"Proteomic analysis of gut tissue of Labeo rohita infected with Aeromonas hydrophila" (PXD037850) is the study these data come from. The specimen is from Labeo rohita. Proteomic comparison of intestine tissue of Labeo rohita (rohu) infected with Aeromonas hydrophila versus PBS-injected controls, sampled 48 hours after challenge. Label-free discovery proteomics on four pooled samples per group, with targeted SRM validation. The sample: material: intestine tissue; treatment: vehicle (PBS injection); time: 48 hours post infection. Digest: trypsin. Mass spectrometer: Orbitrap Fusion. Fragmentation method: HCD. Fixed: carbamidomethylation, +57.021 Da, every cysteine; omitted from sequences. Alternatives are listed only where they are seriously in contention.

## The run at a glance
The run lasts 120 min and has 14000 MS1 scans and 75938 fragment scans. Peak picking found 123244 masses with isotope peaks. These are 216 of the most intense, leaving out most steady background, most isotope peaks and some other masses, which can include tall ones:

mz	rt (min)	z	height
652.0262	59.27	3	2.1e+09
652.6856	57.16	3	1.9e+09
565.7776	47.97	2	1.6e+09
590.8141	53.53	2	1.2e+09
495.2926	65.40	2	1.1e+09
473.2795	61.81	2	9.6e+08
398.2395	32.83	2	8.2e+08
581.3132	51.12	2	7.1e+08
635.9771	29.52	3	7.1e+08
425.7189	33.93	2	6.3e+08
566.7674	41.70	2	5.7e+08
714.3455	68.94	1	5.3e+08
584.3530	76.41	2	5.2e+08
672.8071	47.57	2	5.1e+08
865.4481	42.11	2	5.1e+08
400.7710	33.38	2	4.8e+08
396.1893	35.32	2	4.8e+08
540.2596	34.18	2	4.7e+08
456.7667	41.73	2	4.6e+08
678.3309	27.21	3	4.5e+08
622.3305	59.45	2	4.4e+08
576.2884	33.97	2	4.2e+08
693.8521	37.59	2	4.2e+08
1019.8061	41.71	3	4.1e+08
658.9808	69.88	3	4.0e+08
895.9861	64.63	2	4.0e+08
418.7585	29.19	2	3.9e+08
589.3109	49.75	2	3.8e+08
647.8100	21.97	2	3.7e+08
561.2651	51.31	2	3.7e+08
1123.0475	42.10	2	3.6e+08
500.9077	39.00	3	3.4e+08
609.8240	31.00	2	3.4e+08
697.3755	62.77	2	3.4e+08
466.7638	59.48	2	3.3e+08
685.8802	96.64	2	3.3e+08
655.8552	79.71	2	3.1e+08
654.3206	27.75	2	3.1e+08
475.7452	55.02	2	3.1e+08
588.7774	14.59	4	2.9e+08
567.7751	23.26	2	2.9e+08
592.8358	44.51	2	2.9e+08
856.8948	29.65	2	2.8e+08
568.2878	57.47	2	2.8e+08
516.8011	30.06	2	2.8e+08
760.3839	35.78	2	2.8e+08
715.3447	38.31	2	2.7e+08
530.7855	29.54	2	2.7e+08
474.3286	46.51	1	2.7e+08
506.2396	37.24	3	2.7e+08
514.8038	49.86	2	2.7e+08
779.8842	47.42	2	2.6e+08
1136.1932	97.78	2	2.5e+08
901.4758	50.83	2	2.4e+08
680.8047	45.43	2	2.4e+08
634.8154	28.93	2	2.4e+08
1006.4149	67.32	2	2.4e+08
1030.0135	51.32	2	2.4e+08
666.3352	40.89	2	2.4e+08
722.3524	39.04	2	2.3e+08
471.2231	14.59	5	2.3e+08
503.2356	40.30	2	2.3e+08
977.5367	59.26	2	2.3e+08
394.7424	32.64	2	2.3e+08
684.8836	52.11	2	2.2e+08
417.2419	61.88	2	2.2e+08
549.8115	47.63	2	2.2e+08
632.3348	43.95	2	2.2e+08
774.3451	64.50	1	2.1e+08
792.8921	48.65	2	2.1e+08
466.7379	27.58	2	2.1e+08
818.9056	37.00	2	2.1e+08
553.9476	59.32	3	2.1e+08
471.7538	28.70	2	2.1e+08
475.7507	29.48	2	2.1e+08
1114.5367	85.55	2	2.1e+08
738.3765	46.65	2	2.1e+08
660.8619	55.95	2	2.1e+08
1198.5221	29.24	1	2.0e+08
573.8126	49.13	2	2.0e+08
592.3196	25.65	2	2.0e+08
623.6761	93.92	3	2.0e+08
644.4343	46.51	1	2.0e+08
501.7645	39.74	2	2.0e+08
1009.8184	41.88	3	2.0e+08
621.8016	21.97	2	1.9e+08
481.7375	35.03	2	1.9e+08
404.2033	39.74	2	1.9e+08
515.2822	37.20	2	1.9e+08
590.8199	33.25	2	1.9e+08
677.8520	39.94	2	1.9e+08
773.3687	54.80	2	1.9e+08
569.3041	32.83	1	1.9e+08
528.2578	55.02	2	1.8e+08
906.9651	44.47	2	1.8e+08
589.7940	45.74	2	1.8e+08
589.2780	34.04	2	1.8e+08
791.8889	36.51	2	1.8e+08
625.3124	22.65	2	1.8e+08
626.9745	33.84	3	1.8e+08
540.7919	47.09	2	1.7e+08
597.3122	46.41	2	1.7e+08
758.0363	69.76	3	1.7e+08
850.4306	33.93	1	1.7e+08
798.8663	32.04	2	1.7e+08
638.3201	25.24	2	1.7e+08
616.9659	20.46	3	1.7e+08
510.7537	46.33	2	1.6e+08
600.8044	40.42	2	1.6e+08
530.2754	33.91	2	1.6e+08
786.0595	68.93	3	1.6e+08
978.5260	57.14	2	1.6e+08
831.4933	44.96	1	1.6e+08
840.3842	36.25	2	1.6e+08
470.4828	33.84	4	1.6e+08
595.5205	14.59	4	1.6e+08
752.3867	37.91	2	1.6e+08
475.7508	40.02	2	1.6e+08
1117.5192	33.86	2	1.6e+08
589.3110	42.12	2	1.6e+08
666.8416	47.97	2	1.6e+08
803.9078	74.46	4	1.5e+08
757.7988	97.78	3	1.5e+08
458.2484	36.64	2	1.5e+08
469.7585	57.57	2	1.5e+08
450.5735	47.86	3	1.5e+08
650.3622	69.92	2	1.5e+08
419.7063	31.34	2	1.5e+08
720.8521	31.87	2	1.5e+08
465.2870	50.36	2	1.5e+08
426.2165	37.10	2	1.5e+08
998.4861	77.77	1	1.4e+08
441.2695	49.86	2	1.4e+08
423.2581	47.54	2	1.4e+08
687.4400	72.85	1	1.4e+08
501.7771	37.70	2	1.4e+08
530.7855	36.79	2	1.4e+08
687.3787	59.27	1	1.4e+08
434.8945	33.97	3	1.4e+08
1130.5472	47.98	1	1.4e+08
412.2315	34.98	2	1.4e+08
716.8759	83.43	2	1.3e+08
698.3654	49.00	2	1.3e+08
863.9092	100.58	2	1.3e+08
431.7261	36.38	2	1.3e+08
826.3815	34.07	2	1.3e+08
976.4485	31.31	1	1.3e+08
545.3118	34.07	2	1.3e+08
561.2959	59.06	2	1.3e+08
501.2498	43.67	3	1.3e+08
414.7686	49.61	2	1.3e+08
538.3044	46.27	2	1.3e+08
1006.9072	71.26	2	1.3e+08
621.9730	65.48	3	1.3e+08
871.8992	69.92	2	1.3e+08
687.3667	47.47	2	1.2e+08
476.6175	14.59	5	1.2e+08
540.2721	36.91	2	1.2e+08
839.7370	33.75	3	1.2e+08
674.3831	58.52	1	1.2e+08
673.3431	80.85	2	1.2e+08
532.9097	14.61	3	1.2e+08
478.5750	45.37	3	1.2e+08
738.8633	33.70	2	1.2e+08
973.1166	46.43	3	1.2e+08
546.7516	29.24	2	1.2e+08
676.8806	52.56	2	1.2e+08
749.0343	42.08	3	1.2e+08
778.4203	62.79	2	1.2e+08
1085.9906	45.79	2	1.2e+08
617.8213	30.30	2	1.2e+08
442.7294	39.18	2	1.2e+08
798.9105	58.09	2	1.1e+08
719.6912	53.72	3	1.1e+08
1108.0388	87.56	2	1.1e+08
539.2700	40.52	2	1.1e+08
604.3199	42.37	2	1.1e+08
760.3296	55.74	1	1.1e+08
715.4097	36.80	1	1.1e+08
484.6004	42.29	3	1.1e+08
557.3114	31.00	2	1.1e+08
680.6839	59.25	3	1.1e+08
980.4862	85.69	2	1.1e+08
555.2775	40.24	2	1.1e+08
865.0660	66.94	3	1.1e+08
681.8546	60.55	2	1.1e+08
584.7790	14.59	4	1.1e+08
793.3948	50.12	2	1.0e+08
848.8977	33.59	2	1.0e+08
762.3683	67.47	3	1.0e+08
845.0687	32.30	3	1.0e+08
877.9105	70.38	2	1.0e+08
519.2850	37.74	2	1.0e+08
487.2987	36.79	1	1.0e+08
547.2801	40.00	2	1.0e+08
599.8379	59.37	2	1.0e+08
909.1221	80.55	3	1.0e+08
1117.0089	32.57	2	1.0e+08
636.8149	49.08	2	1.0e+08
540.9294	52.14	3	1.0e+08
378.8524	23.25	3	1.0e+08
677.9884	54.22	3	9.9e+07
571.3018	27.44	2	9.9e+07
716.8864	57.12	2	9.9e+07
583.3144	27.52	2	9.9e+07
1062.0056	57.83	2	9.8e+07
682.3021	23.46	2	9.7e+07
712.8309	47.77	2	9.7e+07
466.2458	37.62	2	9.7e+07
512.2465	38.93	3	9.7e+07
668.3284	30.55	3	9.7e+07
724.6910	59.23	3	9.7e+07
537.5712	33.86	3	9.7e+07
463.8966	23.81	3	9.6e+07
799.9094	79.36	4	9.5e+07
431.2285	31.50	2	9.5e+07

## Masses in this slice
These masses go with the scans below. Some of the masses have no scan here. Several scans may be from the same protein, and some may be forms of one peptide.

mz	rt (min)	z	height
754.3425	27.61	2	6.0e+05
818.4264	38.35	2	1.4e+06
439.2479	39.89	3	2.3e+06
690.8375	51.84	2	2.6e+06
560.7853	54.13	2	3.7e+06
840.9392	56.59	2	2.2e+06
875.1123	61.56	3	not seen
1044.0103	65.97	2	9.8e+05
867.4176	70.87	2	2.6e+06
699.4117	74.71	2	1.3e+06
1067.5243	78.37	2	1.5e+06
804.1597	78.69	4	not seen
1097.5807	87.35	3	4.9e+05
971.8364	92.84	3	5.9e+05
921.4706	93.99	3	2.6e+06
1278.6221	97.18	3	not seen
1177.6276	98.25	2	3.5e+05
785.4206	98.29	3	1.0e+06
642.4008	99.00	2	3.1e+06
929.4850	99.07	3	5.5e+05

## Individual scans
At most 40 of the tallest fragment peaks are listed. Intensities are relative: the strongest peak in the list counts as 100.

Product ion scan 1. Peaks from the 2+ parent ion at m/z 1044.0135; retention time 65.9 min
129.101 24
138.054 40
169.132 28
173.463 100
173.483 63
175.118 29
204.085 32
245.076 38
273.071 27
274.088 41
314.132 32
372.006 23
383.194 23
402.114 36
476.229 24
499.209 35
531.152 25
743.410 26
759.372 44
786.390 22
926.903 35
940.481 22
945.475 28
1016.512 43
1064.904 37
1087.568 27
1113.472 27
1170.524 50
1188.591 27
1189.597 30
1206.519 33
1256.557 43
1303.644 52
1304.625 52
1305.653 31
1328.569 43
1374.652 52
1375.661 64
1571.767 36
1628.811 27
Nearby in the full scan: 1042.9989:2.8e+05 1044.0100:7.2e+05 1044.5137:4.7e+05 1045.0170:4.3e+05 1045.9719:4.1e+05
Rank 1: ETTAGGPVADTAAAEVAVEEAK (strong)
Peak annotations:
129.10,y(1)-H2O
314.13,b(3)-H2O
476.23,y(4)
499.21,b(6)-H2O
945.48,y(9)
1016.51,y(10)
1188.59,y(12)
1189.60,y(12) iso1
1374.65,y(14)
1375.66,y(14) iso1

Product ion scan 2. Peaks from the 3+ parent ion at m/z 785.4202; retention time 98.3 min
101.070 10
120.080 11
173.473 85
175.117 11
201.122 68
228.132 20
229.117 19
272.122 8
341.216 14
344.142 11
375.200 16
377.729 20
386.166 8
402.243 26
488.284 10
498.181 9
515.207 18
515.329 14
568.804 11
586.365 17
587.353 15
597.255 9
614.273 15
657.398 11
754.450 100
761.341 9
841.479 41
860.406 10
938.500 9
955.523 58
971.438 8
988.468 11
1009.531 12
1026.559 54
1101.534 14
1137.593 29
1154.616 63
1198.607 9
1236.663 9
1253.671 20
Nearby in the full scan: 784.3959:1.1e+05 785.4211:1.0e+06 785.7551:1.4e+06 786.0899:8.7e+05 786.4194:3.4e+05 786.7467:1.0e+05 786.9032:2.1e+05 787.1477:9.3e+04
Rank 1: DIDNGVFVQLVQANSPAALGGLR (very strong)
Peak annotations:
101.07,Q immonium
120.08,F immonium
175.12,y(1)
201.12,a(2)
228.13,VQ internal
229.12,b(2)
341.22,VQL internal
344.14,b(3)
375.20,FVQ internal
377.73,y(8)^2+
386.17,DNGV internal
402.24,y(4)
488.28,FVQL internal
498.18,b(5)-NH3
515.21,b(5)
515.33,y(5)
568.80,y(12)-H2O^2+
586.37,y(6)
614.27,b(6)
657.40,y(7)
754.45,y(8)
761.34,b(7)
841.48,y(9)
860.41,b(8)
938.50,y(10)-NH3
955.52,y(10)
971.44,b(9)-NH3
988.47,b(9)
1009.53,y(11)-NH3
1026.56,y(11)
1137.59,y(12)-NH3
1154.62,y(12)
1236.66,y(13)-NH3

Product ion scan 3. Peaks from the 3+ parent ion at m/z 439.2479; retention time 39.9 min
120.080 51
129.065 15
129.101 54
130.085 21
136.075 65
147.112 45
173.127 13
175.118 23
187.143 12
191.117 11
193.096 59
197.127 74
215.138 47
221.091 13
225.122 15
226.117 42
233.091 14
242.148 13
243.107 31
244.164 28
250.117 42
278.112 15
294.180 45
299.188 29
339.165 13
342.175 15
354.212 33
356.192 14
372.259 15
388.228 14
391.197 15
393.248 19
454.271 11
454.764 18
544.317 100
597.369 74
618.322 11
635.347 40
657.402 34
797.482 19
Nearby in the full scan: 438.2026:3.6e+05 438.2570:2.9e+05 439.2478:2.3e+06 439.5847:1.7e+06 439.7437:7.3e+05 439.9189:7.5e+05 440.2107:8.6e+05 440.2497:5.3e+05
Rank 1: NYLQSLPQKPK (strong)
Peak annotations:
129.10,y(1)-H2O
130.09,y(1)-NH3
136.08,Y immonium
147.11,y(1)
242.15,y(4)-NH3^2+
244.16,y(2)
250.12,a(2)
278.11,b(2)
299.19,y(5)^2+
354.21,PQK internal
372.26,y(3)
391.20,b(3)
454.27,y(8)-H2O^2+
454.76,y(8)-NH3^2+
597.37,y(5)
797.48,y(7)

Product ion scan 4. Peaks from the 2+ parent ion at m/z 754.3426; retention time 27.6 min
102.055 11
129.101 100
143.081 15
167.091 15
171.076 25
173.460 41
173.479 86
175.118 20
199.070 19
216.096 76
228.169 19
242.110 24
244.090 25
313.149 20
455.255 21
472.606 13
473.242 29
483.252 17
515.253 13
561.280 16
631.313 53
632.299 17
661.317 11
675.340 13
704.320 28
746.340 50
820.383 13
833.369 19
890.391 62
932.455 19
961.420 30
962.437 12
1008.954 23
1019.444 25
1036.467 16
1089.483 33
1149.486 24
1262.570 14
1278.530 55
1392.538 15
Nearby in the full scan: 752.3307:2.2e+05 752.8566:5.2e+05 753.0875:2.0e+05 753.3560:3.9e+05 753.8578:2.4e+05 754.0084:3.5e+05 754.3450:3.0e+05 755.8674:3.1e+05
Rank 1: no reliable match

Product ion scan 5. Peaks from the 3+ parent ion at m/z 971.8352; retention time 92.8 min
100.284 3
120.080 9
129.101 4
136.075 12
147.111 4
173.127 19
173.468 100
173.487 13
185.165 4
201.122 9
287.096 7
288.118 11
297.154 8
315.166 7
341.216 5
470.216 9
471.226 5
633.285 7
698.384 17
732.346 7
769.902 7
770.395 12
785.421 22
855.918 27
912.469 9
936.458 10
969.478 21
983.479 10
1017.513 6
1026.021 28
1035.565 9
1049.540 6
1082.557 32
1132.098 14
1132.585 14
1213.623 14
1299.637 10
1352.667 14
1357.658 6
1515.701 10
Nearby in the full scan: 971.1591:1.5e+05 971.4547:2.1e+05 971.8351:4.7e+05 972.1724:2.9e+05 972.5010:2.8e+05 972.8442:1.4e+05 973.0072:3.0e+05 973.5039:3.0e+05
Rank 1: SITDAYVLLNLGDSVTTDHISPAGNIAR (strong)
Peak annotations:
136.08,Y immonium
173.13,a(2)
201.12,b(2)
288.12,TDA internal
341.22,LLN internal
470.22,b(5)-H2O
633.29,b(6)-H2O
698.38,y(7)
732.35,b(7)-H2O
769.90,y(15)^2+
785.42,y(8)
855.92,y(17)^2+
912.47,y(18)^2+
969.48,y(19)^2+
1017.51,y(20)-NH3^2+
1026.02,y(20)^2+
1035.57,y(10)
1082.56,y(21)^2+
1132.10,y(22)^2+
1132.59,y(11)-H2O
1213.62,y(23)^2+
1352.67,y(13)

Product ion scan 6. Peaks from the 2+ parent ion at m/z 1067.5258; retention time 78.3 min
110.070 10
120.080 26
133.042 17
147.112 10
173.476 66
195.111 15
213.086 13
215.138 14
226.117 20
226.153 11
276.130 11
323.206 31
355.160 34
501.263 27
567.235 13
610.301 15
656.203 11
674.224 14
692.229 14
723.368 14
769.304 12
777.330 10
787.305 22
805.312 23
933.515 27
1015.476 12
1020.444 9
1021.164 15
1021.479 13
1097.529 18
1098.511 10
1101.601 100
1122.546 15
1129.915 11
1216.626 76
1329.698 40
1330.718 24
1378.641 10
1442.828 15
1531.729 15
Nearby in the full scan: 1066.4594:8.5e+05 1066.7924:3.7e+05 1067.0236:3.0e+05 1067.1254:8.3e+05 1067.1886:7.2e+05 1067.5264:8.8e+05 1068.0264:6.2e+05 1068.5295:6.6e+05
Rank 1: SDGSDETLIDPAPILSSSTTK (strong)
Peak annotations:
147.11,y(1)
610.30,y(6)
674.22,b(7)-H2O
692.23,b(7)
787.31,b(8)-H2O
805.31,b(8)
933.52,y(9)
1015.48,y(20)-NH3^2+
1101.60,y(11)
1216.63,y(12)
1329.70,y(13)

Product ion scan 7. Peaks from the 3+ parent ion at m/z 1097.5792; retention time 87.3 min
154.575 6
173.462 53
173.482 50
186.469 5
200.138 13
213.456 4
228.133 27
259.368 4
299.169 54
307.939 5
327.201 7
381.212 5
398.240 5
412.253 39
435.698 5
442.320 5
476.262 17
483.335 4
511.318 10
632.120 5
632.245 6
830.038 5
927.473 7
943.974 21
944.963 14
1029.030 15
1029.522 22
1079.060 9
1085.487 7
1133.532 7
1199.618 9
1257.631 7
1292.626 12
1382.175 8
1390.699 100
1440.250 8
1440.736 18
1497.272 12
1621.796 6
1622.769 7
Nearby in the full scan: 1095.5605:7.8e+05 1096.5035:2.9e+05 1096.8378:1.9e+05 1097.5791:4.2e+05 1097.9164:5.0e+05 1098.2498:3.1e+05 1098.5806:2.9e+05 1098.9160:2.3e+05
Rank 1: NLALVPVADNQVAVPSSVGGMVRPVTGADMGIR (strong)
Peak annotations:
200.14,a(2)
228.13,b(2)
299.17,b(3)
398.24,QVAV internal
412.25,b(4)
476.26,y(4)
511.32,b(5)
943.97,y(19)^2+
1029.03,y(21)^2+
1199.62,y(24)^2+
1292.63,y(26)^2+
1382.18,y(28)-NH3^2+
1390.70,y(28)^2+
1440.25,y(29)^2+

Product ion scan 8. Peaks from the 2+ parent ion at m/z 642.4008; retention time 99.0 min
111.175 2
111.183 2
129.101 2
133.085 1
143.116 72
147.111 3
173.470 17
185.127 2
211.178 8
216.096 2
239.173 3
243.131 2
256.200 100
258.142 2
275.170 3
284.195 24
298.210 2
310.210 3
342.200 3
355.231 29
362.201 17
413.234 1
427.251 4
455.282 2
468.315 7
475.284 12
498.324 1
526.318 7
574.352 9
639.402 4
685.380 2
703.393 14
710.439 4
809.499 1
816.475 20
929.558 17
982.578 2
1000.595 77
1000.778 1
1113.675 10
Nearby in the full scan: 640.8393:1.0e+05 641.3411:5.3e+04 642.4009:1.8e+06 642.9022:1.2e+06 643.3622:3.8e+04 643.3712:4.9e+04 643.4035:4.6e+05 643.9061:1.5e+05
Rank 1: ELGILIGINTLK (moderate); LLIQLAGSLVEK (very weak)
Different peptides fit this precursor.
Peak annotations for the first candidate:
129.10,y(1)-H2O
147.11,y(1)
243.13,b(2)
413.23,b(4)
475.28,y(4)
498.32,a(5)
526.32,b(5)
639.40,b(6)
809.50,b(8)

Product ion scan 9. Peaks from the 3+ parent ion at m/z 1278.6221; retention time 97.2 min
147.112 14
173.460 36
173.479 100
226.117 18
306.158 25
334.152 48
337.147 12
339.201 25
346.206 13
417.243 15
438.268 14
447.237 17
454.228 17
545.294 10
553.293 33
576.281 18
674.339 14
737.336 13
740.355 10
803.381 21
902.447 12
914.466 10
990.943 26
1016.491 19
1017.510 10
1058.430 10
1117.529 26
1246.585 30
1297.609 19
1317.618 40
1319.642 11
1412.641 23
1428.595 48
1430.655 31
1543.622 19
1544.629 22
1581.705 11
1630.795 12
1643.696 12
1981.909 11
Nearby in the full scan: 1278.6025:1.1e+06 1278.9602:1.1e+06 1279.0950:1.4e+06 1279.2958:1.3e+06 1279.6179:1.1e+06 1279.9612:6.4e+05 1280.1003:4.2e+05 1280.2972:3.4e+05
Rank 1: AEAGTPAAASEELVDPAPVAADAVEALAETNVEEQAAQK (strong)
Peak annotations:
147.11,y(1)
339.20,APVA internal
346.21,y(3)
417.24,y(4)
454.23,PVAAD internal
545.29,y(5)
674.34,y(6)
740.36,b(9)
803.38,y(7)
902.45,y(8)
1016.49,y(9)
1117.53,y(10)
1246.59,y(11)
1297.61,b(14)
1317.62,y(12)
1412.64,b(15)
1630.80,y(15)

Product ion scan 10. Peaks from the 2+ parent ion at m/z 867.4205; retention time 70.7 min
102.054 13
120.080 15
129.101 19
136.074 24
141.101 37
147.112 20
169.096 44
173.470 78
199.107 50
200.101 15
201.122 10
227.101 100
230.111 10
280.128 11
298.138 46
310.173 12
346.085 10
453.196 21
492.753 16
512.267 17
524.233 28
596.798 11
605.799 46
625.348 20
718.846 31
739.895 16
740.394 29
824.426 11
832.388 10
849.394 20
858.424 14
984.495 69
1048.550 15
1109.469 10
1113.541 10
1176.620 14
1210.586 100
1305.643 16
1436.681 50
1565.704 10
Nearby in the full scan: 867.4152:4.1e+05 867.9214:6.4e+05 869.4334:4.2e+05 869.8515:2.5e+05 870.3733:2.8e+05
Rank 1: APEPEPEPFDITTYK (very strong)
Peak annotations:
102.05,E immonium
120.08,F immonium
129.10,y(1)-H2O
136.07,Y immonium
141.10,a(2)
147.11,y(1)
169.10,b(2)
199.11,PE-CO internal
227.10,PE internal
280.13,b(3)-H2O
298.14,b(3)
310.17,y(2)
453.20,PEPE internal
492.75,y(8)^2+
512.27,y(4)
524.23,b(5)
596.80,y(10)-H2O^2+
605.80,y(10)^2+
625.35,y(5)
718.85,y(12)^2+
984.50,y(8)
1109.47,b(10)
1113.54,y(9)
1210.59,y(10)
1436.68,y(12)

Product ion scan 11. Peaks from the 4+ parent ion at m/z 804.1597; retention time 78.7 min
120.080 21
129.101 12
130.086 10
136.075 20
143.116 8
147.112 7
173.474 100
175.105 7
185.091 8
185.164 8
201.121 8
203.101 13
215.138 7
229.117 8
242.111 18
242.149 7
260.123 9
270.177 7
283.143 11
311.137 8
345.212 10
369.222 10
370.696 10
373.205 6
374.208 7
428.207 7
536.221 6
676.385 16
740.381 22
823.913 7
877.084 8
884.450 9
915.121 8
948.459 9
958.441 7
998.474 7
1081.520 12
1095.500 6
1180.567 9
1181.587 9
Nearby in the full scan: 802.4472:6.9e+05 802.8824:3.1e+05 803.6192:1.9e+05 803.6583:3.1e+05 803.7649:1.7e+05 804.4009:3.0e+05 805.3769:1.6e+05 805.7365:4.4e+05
Rank 1: no peptide assigned

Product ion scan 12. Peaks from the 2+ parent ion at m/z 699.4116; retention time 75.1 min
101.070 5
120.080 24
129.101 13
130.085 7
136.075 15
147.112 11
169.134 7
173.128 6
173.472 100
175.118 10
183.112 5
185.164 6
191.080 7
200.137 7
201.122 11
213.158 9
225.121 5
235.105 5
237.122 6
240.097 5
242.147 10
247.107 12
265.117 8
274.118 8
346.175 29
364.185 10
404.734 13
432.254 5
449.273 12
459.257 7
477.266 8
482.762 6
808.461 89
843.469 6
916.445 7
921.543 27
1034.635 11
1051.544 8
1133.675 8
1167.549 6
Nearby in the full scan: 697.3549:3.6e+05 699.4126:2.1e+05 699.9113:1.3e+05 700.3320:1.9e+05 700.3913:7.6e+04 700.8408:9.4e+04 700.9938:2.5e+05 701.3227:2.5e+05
Rank 1: YTVIIPPQLTPR (strong)
Peak annotations:
101.07,Q immonium
136.08,Y immonium
173.13,TV-CO internal
175.12,y(1)
183.11,TV-H2O internal
185.16,VI-CO internal
201.12,TV internal
213.16,VI internal
237.12,a(2)
242.15,QL internal
247.11,b(2)-H2O
265.12,b(2)
346.18,b(3)-H2O
364.19,b(3)
404.73,y(7)^2+
449.27,a(4)
459.26,b(4)-H2O
477.27,b(4)
808.46,y(7)
921.54,y(8)
1034.64,y(9)

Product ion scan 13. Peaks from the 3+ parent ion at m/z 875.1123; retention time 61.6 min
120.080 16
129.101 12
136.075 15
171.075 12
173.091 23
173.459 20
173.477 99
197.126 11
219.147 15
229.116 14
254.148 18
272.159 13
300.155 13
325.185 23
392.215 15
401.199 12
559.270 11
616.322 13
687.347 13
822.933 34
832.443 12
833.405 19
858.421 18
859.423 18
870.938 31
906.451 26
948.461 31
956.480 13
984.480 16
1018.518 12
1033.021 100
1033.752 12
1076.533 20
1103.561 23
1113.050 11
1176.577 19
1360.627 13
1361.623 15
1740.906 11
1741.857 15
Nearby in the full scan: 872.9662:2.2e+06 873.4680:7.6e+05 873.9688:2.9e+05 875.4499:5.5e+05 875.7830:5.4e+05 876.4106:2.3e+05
Rank 1: TAVEASPGVAPVALGDVEARPEDASSK (strong)
Peak annotations:
129.10,y(1)-H2O
173.09,b(2)
197.13,PV internal
229.12,VE internal
254.15,b(3)-H2O
272.16,b(3)
300.16,AVE internal
325.19,PGVA internal
392.22,y(4)
401.20,b(4)
559.27,b(6)
870.94,y(17)^2+
906.45,y(18)^2+
1033.02,y(21)^2+
1076.53,y(22)^2+
1103.56,y(23)-NH3^2+
1176.58,y(24)^2+
1360.63,y(13)
1361.62,y(13) iso1

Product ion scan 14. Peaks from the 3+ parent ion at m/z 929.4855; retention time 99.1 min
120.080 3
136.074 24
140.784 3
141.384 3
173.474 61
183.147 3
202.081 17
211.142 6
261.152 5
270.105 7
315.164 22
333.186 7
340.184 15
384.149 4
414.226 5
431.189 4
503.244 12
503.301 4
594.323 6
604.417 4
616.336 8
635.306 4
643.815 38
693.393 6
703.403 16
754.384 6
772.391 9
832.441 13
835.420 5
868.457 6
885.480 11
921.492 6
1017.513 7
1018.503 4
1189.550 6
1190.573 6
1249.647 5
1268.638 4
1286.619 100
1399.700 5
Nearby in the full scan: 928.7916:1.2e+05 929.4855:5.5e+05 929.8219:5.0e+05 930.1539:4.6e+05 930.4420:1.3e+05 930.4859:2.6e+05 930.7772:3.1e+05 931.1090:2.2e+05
Rank 1: SNLVGMGIIPLEYLPGDNAESLGLTGR (strong)
Peak annotations:
136.07,Y immonium
183.15,IP-CO internal
202.08,b(2)
211.14,IP internal
270.11,PGD internal
315.16,b(3)
333.19,y(3)
340.18,PLE internal
384.15,PGDN internal
414.23,b(4)
503.24,PLEY internal
635.31,y(13)-NH3^2+
643.82,y(13)^2+
703.40,y(7)
754.38,b(8)-H2O
772.39,b(8)
832.44,y(8)
868.46,b(9)-NH3
885.48,b(9)
1017.51,y(10)
1286.62,y(13)
1399.70,y(14)

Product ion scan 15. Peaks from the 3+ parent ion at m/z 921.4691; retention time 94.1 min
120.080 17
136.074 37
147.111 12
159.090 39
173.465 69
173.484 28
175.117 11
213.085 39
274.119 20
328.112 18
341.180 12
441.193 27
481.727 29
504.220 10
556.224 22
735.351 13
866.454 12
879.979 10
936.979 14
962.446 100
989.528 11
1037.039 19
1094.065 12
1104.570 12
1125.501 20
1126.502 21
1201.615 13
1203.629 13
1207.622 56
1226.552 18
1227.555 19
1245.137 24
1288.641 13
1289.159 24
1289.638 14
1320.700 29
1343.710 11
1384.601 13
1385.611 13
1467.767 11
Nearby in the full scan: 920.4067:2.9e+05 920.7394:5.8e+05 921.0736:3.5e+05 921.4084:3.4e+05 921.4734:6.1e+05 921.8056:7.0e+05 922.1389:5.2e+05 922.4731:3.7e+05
Rank 1: WSSESITVDTPDKIVDTATEVLVEK (strong)
Peak annotations:
147.11,y(1)
159.09,W immonium
274.12,b(2)
936.98,y(17)^2+
989.53,y(9)
1037.04,y(19)^2+
1104.57,y(10)
1201.62,y(22)^2+
1203.63,y(11)
1245.14,y(23)^2+
1288.64,y(24)^2+

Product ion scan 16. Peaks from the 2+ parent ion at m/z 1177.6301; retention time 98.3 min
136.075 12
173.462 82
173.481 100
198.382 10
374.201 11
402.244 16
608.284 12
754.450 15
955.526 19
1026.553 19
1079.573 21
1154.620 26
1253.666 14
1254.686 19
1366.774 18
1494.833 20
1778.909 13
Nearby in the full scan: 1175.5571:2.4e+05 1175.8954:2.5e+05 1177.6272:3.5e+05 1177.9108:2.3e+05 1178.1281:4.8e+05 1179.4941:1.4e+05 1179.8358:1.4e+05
The same neutral mass as scan 2, in a different charge state and at about the same time. Recurring here: that scan's y(4), y(8), y(10), y(11) and y(12).
Rank 1: DIDNGVFVQLVQANSPAALGGLR (strong)
Peak annotations:
402.24,y(4)
754.45,y(8)
955.53,y(10)
1026.55,y(11)
1154.62,y(12)
1366.77,y(14)
1494.83,y(15)

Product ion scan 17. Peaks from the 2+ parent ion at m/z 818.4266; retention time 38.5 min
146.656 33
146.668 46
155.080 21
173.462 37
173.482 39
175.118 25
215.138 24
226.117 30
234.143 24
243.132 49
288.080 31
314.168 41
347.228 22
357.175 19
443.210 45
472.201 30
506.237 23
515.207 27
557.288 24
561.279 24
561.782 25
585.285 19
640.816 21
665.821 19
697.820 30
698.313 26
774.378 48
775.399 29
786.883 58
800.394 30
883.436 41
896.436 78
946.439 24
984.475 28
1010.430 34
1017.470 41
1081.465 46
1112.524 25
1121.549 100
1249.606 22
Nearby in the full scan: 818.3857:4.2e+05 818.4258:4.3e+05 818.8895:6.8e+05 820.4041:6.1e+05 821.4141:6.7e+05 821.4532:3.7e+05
Rank 1: unknown

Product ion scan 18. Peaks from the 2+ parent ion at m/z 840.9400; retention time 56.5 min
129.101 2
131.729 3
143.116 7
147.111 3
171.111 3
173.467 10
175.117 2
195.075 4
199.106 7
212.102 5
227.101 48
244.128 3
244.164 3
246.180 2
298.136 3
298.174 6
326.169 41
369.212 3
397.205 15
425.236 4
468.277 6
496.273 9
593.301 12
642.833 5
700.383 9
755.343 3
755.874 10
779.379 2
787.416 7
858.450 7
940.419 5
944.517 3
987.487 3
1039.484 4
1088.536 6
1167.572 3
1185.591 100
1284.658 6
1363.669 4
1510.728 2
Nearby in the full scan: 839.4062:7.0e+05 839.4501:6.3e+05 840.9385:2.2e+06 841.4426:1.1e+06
Rank 1: VAPEVPTEASPEEVVK (very strong)
Peak annotations:
129.10,y(1)-H2O
143.12,a(2)
147.11,y(1)
171.11,b(2)
199.11,PT internal
227.10,PE internal
246.18,y(2)
298.14,APE internal
298.17,VPT internal
326.17,PEV internal
369.21,a(4)
397.21,b(4)
468.28,a(5)
496.27,b(5)
593.30,y(11)^2+
642.83,y(12)^2+
700.38,y(6)
755.87,y(14)^2+
787.42,y(7)
858.45,y(8)
987.49,y(9)
1088.54,y(10)
1167.57,y(11)-H2O
1185.59,y(11)
1284.66,y(12)

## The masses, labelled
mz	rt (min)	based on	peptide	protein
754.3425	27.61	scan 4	unassigned	-
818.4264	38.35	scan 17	unassigned	-
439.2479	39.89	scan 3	NYLQSLPQKPK	a variant or close relative of mitogen-activated protein kinase (A0ABQ8MRC7)
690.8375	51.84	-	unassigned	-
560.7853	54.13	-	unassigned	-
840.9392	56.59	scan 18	VAPEVPTEASPEEVVK	Homeobox PKNOX1-like isoform X1 (A0A498LCK2)
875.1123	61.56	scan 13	TAVEASPGVAPVALGDVEARPEDASSK	Homeobox PKNOX1-like isoform X1 (A0A498LCK2)
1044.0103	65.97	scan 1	ETTAGGPVADTAAAEVAVEEAK	Homeobox PKNOX1-like isoform X1 (A0A498LCK2)
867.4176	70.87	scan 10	APEPEPEPFDITTYK	Homeobox PKNOX1-like isoform X1 (A0A498LCK2)
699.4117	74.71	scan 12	YTVIIPPQLTPR	Cytoplasmic aconitate hydratase (A0ABQ8MJ03)
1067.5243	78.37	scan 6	SDGSDETLIDPAPILSSSTTK	Homeobox PKNOX1-like isoform X1 (A0A498LCK2)
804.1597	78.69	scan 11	unassigned	-
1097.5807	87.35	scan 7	NLALVPVADNQVAVPSSVGGMVRPVTGADMGIR	Syndecan binding 2 (A0A498LUF9)
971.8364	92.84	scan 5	SITDAYVLLNLGDSVTTDHISPAGNIAR	Cytoplasmic aconitate hydratase (A0ABQ8MJ03)
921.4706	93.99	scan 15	WSSESITVDTPDKIVDTATEVLVEK	Homeobox PKNOX1-like isoform X1 (A0A498LCK2)
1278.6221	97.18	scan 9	AEAGTPAAASEELVDPAPVAADAVEALAETNVEEQAAQK	Homeobox PKNOX1-like isoform X1 (A0A498LCK2)
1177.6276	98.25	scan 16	DIDNGVFVQLVQANSPAALGGLR	Syndecan binding 2 (A0A498LUF9)
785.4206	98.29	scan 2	DIDNGVFVQLVQANSPAALGGLR	Syndecan binding 2 (A0A498LUF9)
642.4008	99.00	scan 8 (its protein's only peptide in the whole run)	ELGILIGINTLK (uncertain)	Serine protease HTRA3 (A0ABQ8MZS5), if the peptide is right (rests on one peptide)
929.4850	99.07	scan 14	SNLVGMGIIPLEYLPGDNAESLGLTGR	Cytoplasmic aconitate hydratase (A0ABQ8MJ03)

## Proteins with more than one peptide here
- Scans 1, 6, 9, 10, 13, 15 and 18: 7 peptides of Homeobox PKNOX1-like isoform X1 (ROHU_012482, A0A498LCK2). These scans cover residues 99-120, 238-258, 263-287 and 308-404 of its 865 residues.
- Scans 2, 7 and 16: 2 peptides of Syndecan binding 2 (ROHU_030199, A0A498LUF9). These scans cover residues 74-106 and 133-155 of its 283 residues.
- Scans 5, 12 and 14: 3 peptides of Cytoplasmic aconitate hydratase (H4Q32_000915, A0ABQ8MJ03). These scans cover residues 661-688, 806-832 and 835-846 of its 890 residues.